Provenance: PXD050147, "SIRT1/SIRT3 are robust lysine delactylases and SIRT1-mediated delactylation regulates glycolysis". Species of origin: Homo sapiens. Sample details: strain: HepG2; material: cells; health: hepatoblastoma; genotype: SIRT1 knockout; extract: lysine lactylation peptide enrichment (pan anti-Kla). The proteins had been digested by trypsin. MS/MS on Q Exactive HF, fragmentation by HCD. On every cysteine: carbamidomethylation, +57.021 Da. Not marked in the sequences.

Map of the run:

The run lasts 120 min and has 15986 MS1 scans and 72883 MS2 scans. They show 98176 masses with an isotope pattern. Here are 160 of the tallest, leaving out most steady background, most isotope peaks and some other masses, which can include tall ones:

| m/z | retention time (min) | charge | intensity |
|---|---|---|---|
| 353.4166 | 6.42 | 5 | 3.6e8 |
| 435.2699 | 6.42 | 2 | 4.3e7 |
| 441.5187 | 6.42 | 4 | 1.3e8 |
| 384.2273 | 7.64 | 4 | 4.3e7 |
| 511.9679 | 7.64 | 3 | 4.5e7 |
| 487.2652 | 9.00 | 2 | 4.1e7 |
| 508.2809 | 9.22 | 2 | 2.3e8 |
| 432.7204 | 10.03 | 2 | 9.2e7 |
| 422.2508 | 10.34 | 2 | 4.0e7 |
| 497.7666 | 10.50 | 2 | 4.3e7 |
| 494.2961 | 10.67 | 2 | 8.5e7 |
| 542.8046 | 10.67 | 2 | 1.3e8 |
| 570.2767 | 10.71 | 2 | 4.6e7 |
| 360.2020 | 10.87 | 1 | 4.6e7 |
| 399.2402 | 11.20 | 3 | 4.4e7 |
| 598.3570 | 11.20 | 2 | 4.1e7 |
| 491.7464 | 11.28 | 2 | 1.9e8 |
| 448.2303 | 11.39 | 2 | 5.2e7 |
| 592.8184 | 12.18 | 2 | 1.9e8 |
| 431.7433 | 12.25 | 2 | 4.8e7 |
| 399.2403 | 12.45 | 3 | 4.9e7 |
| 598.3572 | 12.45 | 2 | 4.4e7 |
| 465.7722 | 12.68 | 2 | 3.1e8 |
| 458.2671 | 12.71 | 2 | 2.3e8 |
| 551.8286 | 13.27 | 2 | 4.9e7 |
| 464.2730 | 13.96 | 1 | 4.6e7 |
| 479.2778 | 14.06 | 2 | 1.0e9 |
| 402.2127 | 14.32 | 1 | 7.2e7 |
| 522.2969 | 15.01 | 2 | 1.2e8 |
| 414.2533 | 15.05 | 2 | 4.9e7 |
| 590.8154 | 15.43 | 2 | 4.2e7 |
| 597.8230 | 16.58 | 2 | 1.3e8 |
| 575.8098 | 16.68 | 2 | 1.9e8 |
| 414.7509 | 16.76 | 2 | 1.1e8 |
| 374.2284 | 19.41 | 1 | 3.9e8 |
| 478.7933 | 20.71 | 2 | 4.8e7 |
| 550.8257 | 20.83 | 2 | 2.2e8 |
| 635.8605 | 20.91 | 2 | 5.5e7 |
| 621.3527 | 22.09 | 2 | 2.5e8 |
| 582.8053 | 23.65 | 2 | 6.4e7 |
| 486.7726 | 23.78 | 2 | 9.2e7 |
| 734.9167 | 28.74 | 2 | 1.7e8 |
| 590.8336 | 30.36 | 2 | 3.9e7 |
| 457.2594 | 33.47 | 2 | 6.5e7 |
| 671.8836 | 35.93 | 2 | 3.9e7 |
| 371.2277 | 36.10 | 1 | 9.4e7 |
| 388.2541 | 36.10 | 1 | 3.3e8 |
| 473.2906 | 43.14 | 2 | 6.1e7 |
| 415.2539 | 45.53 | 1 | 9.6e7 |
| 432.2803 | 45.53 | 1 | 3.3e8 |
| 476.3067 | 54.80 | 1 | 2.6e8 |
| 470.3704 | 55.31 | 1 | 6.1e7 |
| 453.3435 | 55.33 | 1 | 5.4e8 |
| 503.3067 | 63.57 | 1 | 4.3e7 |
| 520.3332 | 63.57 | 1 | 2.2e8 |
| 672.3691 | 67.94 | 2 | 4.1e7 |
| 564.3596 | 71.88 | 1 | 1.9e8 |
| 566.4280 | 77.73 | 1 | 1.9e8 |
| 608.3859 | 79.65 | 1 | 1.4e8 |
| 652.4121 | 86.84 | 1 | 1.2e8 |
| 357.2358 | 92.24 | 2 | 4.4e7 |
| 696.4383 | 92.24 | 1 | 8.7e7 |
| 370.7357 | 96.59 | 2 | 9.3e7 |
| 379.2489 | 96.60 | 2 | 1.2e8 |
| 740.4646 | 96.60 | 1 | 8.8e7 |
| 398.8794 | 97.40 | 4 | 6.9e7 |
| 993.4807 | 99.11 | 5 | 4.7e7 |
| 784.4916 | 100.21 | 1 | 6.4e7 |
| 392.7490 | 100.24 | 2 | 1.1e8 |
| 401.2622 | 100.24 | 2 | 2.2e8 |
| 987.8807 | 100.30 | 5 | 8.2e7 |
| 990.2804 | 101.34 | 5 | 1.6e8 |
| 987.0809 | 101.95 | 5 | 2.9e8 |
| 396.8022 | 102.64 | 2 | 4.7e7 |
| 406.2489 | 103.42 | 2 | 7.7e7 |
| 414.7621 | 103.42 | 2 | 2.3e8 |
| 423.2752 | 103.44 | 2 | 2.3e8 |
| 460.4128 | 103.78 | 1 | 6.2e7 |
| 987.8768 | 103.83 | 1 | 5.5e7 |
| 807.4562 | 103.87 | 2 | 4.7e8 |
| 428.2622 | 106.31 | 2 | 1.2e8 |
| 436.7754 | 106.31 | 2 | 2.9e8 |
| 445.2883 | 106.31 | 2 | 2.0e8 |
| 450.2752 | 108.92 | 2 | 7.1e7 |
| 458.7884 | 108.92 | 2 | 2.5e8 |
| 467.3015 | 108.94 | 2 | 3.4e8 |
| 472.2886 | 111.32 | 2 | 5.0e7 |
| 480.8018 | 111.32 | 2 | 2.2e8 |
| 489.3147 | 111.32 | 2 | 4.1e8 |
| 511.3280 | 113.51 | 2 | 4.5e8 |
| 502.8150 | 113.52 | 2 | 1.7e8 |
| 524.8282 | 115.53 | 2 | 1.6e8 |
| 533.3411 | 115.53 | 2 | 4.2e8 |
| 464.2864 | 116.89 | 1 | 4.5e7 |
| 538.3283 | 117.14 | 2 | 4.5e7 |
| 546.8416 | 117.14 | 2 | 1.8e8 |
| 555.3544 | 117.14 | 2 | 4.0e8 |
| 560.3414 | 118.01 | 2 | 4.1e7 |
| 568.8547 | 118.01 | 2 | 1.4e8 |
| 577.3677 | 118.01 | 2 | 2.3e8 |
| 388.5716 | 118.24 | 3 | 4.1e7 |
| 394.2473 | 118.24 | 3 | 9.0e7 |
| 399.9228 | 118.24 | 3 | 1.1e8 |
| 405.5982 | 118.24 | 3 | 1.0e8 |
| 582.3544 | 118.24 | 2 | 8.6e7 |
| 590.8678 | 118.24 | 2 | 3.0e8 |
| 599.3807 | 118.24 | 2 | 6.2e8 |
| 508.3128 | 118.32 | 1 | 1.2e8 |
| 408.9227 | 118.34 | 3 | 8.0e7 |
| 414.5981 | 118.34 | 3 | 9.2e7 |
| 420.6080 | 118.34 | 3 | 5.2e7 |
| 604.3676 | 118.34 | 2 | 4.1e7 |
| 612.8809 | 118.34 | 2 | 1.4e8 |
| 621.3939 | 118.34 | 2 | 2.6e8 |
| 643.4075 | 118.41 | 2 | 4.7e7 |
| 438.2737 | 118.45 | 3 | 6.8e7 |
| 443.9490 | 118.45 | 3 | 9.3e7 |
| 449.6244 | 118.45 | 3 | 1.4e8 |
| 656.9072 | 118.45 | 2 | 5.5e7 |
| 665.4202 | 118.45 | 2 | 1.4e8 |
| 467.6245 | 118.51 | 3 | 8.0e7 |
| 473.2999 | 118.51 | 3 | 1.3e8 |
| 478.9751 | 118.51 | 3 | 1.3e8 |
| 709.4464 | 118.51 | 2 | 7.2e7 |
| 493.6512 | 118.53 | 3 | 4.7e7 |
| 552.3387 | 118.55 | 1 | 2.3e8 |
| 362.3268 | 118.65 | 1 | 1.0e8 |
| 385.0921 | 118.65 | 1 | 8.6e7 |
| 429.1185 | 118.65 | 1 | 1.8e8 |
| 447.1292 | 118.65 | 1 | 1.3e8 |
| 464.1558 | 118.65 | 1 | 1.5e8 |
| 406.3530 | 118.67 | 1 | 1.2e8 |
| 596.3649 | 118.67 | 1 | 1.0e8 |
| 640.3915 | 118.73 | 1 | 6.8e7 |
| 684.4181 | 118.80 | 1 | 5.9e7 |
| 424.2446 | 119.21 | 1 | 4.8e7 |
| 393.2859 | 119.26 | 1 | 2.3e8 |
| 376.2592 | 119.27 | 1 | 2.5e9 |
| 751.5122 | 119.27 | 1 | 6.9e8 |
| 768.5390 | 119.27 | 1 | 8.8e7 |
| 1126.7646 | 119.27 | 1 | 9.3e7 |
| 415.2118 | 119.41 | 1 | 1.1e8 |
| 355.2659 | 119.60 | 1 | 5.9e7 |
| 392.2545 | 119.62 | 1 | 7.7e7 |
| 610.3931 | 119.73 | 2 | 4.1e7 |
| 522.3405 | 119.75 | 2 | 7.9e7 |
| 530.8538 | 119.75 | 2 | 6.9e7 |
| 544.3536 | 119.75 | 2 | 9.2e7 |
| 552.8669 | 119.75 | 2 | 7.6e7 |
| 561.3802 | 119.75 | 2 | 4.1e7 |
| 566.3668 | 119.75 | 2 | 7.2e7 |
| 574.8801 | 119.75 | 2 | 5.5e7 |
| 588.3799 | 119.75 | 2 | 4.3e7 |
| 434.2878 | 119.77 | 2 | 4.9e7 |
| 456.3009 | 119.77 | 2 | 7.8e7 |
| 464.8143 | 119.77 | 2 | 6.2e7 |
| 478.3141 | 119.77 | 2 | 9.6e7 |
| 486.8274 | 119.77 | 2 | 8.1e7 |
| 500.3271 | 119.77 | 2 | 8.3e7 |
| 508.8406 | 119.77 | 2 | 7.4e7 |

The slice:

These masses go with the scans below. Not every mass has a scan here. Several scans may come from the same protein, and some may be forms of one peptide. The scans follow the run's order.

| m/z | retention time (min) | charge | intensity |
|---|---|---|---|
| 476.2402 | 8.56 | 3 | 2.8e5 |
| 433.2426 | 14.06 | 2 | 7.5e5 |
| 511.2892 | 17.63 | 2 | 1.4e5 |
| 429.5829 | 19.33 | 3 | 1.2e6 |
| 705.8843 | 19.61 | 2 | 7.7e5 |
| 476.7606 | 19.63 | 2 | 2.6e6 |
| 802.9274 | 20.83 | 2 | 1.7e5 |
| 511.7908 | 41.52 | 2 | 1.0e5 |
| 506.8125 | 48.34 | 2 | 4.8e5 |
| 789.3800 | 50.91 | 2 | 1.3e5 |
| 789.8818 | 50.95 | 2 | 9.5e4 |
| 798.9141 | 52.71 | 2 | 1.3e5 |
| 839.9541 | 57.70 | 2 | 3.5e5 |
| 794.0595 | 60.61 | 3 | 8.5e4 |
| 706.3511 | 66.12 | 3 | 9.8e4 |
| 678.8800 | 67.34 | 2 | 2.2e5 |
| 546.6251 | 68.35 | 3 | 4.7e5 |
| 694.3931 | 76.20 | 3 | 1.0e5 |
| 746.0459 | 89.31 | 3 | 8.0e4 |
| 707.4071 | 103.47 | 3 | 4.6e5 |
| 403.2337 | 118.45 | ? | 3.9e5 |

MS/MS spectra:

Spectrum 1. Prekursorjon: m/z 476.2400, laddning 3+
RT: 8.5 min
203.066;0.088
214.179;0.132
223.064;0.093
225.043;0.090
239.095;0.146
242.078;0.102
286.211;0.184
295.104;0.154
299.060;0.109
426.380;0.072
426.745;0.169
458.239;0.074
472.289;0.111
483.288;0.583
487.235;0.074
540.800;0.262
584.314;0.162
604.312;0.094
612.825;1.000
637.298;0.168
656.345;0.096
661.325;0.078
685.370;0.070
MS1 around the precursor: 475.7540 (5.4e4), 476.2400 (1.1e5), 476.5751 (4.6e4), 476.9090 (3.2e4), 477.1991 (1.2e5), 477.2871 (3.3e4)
Best candidate: DSGSDLSHRPK[Lactyl]R [0.75]
Assignments: b2 = 203.066 | b3-18 = 242.078 | y6^2+ = 426.745 | y3 = 472.289 | y7^2+ = 483.288 | y8^2+ = 540.800 | y9^2+ = 584.314 | y10-17^2+ = 604.312 | y10^2+ = 612.825 | y11^2+ = 656.345

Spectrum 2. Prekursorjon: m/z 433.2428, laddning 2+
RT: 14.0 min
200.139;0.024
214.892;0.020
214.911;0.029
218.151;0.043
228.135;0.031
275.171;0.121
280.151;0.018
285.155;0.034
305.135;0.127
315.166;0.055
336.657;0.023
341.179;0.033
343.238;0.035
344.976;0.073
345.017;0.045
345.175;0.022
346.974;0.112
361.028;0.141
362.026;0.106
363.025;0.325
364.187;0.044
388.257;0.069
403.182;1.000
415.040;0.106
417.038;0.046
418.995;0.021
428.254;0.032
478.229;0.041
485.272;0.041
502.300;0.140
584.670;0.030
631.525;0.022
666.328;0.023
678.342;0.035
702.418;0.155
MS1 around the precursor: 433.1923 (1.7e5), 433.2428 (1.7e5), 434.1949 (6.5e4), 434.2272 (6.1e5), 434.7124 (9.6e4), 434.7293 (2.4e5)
Best candidate: YK[Lactyl]NIGAK [0.75]
Assignments: y2-18 = 200.139 | y2 = 218.151 | y3 = 275.171 | int(NIG) = 285.155 | b2 = 364.187 | y4 = 388.257 | int(K[Lactyl]NI) = 428.254 | b3 = 478.229 | y5-17 = 485.272 | y5 = 502.300 | y6 = 702.418

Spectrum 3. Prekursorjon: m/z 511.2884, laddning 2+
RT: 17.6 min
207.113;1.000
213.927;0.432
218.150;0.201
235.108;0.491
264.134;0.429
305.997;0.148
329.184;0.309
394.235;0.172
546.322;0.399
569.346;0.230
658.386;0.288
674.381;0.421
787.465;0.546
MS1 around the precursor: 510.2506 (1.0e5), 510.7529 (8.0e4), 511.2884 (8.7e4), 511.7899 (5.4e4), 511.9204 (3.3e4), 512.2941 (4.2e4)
Best candidate: AYLQK[Lactyl]QAK [0.90]
Assignments: a2 = 207.113 | y2 = 218.150 | b2 = 235.108 | y3-17 = 329.184 | y6^2+ = 394.235 | y4 = 546.322 | y5 = 674.381 | y6 = 787.465

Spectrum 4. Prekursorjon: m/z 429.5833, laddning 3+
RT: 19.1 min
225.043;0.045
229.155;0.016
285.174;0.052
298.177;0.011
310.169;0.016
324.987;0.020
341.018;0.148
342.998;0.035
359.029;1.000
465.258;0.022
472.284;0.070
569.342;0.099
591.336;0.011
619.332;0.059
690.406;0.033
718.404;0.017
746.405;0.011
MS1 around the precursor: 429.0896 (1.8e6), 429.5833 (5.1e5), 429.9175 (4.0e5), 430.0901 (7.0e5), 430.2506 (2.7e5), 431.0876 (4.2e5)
Best candidate: RPGPGPGVPPK[Lactyl]R [0.40]
Assignments: y4^2+ = 285.174 | b7^2+ = 310.169 | b5 = 465.258 | y3 = 472.284 | y4 = 569.342 | a7 = 591.336 | b7 = 619.332 | a8 = 690.406 | b8 = 718.404

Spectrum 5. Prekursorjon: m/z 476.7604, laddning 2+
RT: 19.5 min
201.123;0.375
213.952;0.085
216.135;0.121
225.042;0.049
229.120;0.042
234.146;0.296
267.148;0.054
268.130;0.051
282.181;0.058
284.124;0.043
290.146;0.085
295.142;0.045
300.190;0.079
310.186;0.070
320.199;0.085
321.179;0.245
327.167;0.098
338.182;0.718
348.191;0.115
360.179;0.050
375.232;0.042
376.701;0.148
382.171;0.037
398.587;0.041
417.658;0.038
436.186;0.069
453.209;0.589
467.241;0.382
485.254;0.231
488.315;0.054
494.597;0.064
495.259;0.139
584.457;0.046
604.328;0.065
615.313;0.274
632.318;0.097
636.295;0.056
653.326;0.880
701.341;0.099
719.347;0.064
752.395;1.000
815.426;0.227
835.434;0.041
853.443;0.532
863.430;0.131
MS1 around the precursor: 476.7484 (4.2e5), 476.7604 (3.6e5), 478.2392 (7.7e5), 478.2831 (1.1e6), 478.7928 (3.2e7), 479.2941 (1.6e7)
Best candidate: VTVK[Lactyl]YDR [0.90]
Assignments: b2 = 201.123 | b3-18 = 282.181 | y2 = 290.146 | b3 = 300.190 | y4^2+ = 327.167 | y5^2+ = 376.701 | y3-17 = 436.186 | y3 = 453.209 | y4-17 = 636.295 | y4 = 653.326 | y5 = 752.395 | y6-18 = 835.434 | y6 = 853.443

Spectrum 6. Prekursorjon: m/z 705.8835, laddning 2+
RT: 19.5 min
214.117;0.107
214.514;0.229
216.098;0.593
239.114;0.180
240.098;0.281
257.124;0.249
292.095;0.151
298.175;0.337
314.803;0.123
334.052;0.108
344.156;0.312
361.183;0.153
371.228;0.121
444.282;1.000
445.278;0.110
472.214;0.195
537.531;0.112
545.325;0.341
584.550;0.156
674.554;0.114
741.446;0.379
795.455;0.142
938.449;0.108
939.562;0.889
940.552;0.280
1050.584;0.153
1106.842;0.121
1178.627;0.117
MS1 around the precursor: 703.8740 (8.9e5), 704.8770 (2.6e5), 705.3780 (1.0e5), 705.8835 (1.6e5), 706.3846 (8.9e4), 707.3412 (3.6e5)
Best candidate: SQQQPTPVTPK[Lactyl]K [0.70]
Assignments: b2 = 216.098 | int(QQ) = 257.124 | int(PK[Lactyl]) = 298.175 | b3 = 344.156 | y6^2+ = 371.228 | y3 = 444.282 | b4 = 472.214 | y4 = 545.325 | y6 = 741.446 | y9-17 = 1050.584

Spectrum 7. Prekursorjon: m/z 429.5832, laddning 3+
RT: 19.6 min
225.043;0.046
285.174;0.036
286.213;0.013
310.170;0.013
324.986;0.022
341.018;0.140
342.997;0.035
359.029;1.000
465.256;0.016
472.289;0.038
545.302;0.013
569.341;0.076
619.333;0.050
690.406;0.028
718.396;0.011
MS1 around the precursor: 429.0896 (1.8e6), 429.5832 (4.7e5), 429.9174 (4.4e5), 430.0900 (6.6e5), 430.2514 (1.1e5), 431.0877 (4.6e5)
Best candidate: RPGPGPGVPPK[Lactyl]R [0.40]
Assignments: y4^2+ = 285.174 | b7^2+ = 310.170 | b5 = 465.256 | y3 = 472.289 | y4 = 569.341 | b7 = 619.333 | a8 = 690.406 | b8 = 718.396

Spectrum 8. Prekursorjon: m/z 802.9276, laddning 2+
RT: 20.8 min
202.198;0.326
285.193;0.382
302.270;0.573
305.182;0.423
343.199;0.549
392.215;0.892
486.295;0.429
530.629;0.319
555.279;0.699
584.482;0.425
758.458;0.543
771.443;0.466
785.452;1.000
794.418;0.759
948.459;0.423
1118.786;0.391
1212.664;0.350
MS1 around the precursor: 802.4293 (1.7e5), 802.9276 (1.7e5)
Best candidate: KVDK[Lactyl]LNAAHYSTGK via the M+1 peak [0.30]; alternatively K[Lactyl]VDKLNAAHYSTGK via the M+1 peak [0.10]
The fragments leave the site open.
Assignments under the best match: y3 = 305.182 | b3 = 343.199 | y4 = 392.215 | y5 = 555.279 | y9 = 948.459

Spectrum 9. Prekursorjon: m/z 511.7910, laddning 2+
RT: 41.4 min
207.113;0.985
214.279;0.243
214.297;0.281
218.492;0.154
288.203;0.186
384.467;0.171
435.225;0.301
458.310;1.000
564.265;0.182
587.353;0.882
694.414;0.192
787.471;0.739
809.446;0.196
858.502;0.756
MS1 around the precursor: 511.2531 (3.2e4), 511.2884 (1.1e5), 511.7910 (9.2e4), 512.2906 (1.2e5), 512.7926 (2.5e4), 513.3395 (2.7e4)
Best candidate: YAK[Lactyl]EGLIR via the M+1 peak [0.90]
Assignments: a2 = 207.113 | y2 = 288.203 | b3 = 435.225 | y4 = 458.310 | b4 = 564.265 | y5 = 587.353 | y6 = 787.471 | y7 = 858.502

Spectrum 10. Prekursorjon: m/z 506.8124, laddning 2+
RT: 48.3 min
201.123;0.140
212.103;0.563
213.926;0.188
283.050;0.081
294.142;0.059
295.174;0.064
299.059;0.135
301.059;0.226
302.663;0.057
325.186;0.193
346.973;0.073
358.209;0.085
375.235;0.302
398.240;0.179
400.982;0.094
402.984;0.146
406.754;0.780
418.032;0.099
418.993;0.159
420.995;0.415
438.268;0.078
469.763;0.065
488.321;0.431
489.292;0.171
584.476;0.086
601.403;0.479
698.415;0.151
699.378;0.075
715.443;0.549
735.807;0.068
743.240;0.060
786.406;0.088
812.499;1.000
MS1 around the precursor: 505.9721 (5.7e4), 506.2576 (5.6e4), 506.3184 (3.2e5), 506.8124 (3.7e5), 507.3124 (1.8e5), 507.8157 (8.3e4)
Best candidate: TVPNIIK[Lactyl]R [0.75]
Assignments: b2 = 201.123 | int(PN) = 212.103 | int(PNI) = 325.186 | y2-17 = 358.209 | y2 = 375.235 | y6-17^2+ = 398.240 | y6^2+ = 406.754 | int(PNII) = 438.268 | y3 = 488.321 | y4 = 601.403 | y5-17 = 698.415 | y5 = 715.443 | y6 = 812.499

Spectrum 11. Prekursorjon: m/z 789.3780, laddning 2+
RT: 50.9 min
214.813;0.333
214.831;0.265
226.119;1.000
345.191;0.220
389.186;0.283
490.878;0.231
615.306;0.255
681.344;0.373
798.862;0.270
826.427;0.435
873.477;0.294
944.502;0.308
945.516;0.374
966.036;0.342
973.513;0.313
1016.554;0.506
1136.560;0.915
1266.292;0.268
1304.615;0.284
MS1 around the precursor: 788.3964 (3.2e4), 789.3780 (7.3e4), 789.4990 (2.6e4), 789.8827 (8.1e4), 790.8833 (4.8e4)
Best candidate: SEPQYFSSAK[Lactyl]YAK [0.25]; alternatively SEPQYFSSAKYAK[Lactyl] [0.10]
The fragments leave the site open.
Assignments under the best match: y11^2+ = 681.344 | y7 = 826.427 | y8 = 973.513 | y9 = 1136.560

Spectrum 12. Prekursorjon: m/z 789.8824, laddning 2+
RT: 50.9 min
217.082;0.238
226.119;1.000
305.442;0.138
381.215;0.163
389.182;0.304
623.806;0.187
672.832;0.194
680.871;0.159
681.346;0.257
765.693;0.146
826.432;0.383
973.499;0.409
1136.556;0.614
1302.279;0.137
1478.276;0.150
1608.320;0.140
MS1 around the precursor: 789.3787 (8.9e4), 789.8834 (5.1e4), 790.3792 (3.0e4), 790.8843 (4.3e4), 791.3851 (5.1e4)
Best candidate: SEPQYFSSAK[Lactyl]YAK via the M+1 peak [0.40]
Assignments: b2 = 217.082 | int(PQ) = 226.119 | y3 = 381.215 | int(PQY) = 389.182 | y10-18^2+ = 623.806 | y11-17^2+ = 672.832 | y11^2+ = 681.346 | y7 = 826.432 | y8 = 973.499 | y9 = 1136.556

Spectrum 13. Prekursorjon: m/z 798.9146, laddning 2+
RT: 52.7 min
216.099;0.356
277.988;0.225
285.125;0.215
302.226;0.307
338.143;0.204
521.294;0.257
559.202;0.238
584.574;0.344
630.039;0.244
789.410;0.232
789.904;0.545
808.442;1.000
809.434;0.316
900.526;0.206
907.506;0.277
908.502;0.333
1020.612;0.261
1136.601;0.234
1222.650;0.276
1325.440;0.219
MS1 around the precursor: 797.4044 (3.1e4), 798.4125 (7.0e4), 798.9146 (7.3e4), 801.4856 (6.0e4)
Best candidate: QSSASDLVSK[Lactyl]SSSLK via the M+1 peak [0.40]
Assignments: b2 = 216.099 | b3-18 = 285.125 | y5 = 521.294 | b6-17 = 559.202 | precursor-18^2+ = 789.410 | precursor-17^2+ = 789.904 | y7 = 808.442 | y8 = 907.506 | y8 M+1 = 908.502 | y9 = 1020.612 | y11 = 1222.650

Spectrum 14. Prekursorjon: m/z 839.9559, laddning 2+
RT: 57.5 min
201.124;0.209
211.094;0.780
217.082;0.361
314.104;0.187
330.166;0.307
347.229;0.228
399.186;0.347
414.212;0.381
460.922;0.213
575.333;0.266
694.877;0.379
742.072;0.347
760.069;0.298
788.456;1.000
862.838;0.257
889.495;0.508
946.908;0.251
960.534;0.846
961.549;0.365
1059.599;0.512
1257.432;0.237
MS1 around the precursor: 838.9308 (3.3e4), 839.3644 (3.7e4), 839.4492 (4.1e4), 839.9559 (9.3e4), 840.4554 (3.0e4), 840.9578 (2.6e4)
Best candidate: TDLSTTVATPSSGLK[Lactyl]K via the M+1 peak [0.40]
Assignments: int(LS) = 201.124 | b2 = 217.082 | b3 = 330.166 | y2 = 347.229 | b4-18 = 399.186 | y7 = 788.456 | y8 = 889.495 | y9 = 960.534 | y10 = 1059.599

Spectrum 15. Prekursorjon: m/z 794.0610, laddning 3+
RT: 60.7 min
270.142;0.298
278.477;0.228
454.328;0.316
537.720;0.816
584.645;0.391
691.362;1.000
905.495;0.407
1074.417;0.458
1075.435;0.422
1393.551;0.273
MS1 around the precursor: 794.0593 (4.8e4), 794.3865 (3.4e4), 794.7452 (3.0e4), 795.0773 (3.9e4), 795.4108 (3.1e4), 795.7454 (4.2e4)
Best candidate: K[Lactyl]SSSHDSGTDITSVTLGDTTAVK via the M+1 peak [0.40]
Assignments: b2-18 = 270.142 | b10^2+ = 537.720 | y7 = 691.362 | y9 = 905.495 | b10 = 1074.417

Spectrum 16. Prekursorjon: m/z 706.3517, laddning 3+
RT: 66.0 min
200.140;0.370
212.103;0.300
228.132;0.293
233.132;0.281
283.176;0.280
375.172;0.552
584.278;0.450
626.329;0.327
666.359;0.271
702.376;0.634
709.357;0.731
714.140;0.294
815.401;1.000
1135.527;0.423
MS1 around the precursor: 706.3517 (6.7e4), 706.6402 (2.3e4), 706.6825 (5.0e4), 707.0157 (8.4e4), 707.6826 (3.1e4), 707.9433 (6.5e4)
Best candidate: NLM[Oxidation]LPDGPKPQEDGSFK[Lactyl]R [0.30]
Assignments: a2 = 200.140 | b2 = 228.132 | int(GPK) = 283.176 | b3 = 375.172 | y5 = 666.359 | y12^2+ = 709.357 | y14^2+ = 815.401 | y9 = 1135.527

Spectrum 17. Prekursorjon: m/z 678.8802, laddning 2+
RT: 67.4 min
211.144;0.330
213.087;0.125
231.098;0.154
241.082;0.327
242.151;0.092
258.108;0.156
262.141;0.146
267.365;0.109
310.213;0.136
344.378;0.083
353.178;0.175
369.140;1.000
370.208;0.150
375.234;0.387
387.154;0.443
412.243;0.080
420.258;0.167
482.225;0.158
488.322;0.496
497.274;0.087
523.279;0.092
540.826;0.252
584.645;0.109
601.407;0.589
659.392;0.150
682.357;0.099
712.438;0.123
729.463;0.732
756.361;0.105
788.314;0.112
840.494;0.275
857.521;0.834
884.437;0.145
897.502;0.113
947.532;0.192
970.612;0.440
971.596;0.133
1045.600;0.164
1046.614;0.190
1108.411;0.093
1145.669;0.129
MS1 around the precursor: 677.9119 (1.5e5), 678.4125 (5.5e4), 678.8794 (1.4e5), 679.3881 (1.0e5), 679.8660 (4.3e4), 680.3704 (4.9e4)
Best candidate: EEQLQQILK[Lactyl]R [0.90]
Assignments: a2 = 231.098 | b2-18 = 241.082 | int(QL) = 242.151 | int(EQ) = 258.108 | b3-18 = 369.140 | y2 = 375.234 | b3 = 387.154 | b4-18 = 482.225 | y3 = 488.322 | y4 = 601.407 | y5-17 = 712.438 | y5 = 729.463 | b6 = 756.361 | y6-17 = 840.494 | y6 = 857.521 | y7 = 970.612

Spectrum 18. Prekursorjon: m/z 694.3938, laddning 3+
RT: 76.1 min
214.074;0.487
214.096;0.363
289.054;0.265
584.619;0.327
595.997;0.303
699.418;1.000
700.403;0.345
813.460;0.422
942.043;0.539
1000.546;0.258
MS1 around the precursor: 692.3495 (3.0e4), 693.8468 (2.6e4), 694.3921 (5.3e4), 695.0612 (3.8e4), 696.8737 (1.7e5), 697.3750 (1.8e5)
Best candidate: TPSGLLINSELEKPQK[Lactyl]VR [0.35]
Assignments: y5 = 699.418 | y13^2+ = 813.460 | y16^2+ = 942.043

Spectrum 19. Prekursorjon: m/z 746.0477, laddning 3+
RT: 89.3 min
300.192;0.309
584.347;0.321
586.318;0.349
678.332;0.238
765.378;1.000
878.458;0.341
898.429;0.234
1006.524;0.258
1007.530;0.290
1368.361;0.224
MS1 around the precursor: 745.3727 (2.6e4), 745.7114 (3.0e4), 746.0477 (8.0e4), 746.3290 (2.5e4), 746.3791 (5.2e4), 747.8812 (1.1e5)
Best candidate: VK[Lactyl]TQGQDSLEAQLSSLESSR via the M+1 peak [0.40]
Assignments: b2 = 300.192 | b5 = 586.318 | y6 = 678.332 | y7 = 765.378 | y8 = 878.458 | b8-18 = 898.429 | y9 = 1006.524 | y9 M+1 = 1007.530

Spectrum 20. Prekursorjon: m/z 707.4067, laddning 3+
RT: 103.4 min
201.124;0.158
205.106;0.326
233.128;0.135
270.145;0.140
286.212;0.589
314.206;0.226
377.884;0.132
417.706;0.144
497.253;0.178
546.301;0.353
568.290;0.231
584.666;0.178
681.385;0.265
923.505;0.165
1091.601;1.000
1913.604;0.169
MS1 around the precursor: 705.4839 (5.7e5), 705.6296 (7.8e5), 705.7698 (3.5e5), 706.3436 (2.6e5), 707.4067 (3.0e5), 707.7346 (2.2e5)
Best candidate: K[Lactyl]ISSIQSIVPALEIANAHR via the M+1 peak [0.40]
Assignments: b3^2+ = 201.124 | a2 = 286.212 | b2 = 314.206 | y4 = 497.253 | y10^2+ = 546.301 | y5 = 568.290 | y6 = 681.385 | y8 = 923.505 | y10 = 1091.601

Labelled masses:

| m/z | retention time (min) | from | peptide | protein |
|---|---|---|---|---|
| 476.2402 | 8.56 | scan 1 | DSGSDLSHRPK[Lactyl]R (uncertain) | KAT7, if the peptide is right |
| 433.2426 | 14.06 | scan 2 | YK[Lactyl]NIGAK (uncertain) | HSPD1, if the peptide is right |
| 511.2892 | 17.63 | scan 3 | AYLQK[Lactyl]QAK | KMT2A |
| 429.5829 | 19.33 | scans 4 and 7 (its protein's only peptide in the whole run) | RPGPGPGVPPK[Lactyl]R (only a guess) | POLD1, if the peptide is right (rests on one peptide) |
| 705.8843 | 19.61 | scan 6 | SQQQPTPVTPK[Lactyl]K (uncertain) | KAT7, if the peptide is right |
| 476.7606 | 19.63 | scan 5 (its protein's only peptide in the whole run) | VTVK[Lactyl]YDR | PPP1R14A (or a close relative) (rests on one peptide) |
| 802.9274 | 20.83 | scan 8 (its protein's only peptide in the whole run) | KVDK[Lactyl]LNAAHYSTGK via the M+1 peak (only a guess) | PPIL2, if the peptide is right (rests on one peptide) |
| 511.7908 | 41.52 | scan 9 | YAK[Lactyl]EGLIR via the M+1 peak | KMT2A |
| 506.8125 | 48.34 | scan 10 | TVPNIIK[Lactyl]R (uncertain) | KMT2A, if the peptide is right |
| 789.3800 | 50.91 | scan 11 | SEPQYFSSAK[Lactyl]YAK (only a guess) | KMT2A, if the peptide is right |
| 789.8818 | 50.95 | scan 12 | SEPQYFSSAK[Lactyl]YAK via the M+1 peak (only a guess) | KMT2A, if the peptide is right |
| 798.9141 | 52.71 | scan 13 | QSSASDLVSK[Lactyl]SSSLK via the M+1 peak (only a guess) | KMT2A, if the peptide is right |
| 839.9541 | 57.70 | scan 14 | TDLSTTVATPSSGLK[Lactyl]K via the M+1 peak (only a guess) | KMT2A, if the peptide is right |
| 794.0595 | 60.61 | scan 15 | K[Lactyl]SSSHDSGTDITSVTLGDTTAVK via the M+1 peak (only a guess) | KMT2A, if the peptide is right |
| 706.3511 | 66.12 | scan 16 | NLM[Oxidation]LPDGPKPQEDGSFK[Lactyl]R (only a guess) | KMT2A, if the peptide is right |
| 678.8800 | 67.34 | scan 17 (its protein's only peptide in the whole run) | EEQLQQILK[Lactyl]R | MNAT1 (rests on one peptide) |
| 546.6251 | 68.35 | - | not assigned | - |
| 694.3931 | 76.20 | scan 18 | TPSGLLINSELEKPQK[Lactyl]VR (only a guess) | KMT2A, if the peptide is right |
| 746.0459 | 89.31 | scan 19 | VK[Lactyl]TQGQDSLEAQLSSLESSR via the M+1 peak (only a guess) | KMT2A, if the peptide is right |
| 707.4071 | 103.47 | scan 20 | K[Lactyl]ISSIQSIVPALEIANAHR via the M+1 peak (only a guess) | HSPD1, if the peptide is right |
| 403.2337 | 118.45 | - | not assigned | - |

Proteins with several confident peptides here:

- Scans 3 and 9: 2 peptides of Histone-lysine N-methyltransferase 2A (KMT2A, Q03164). These scans cover residues 637-644 and 1204-1211 of its 3969 residues. Scans 10, 11, 12, 13, 14, 15, 16, 18 and 19 may belong here too.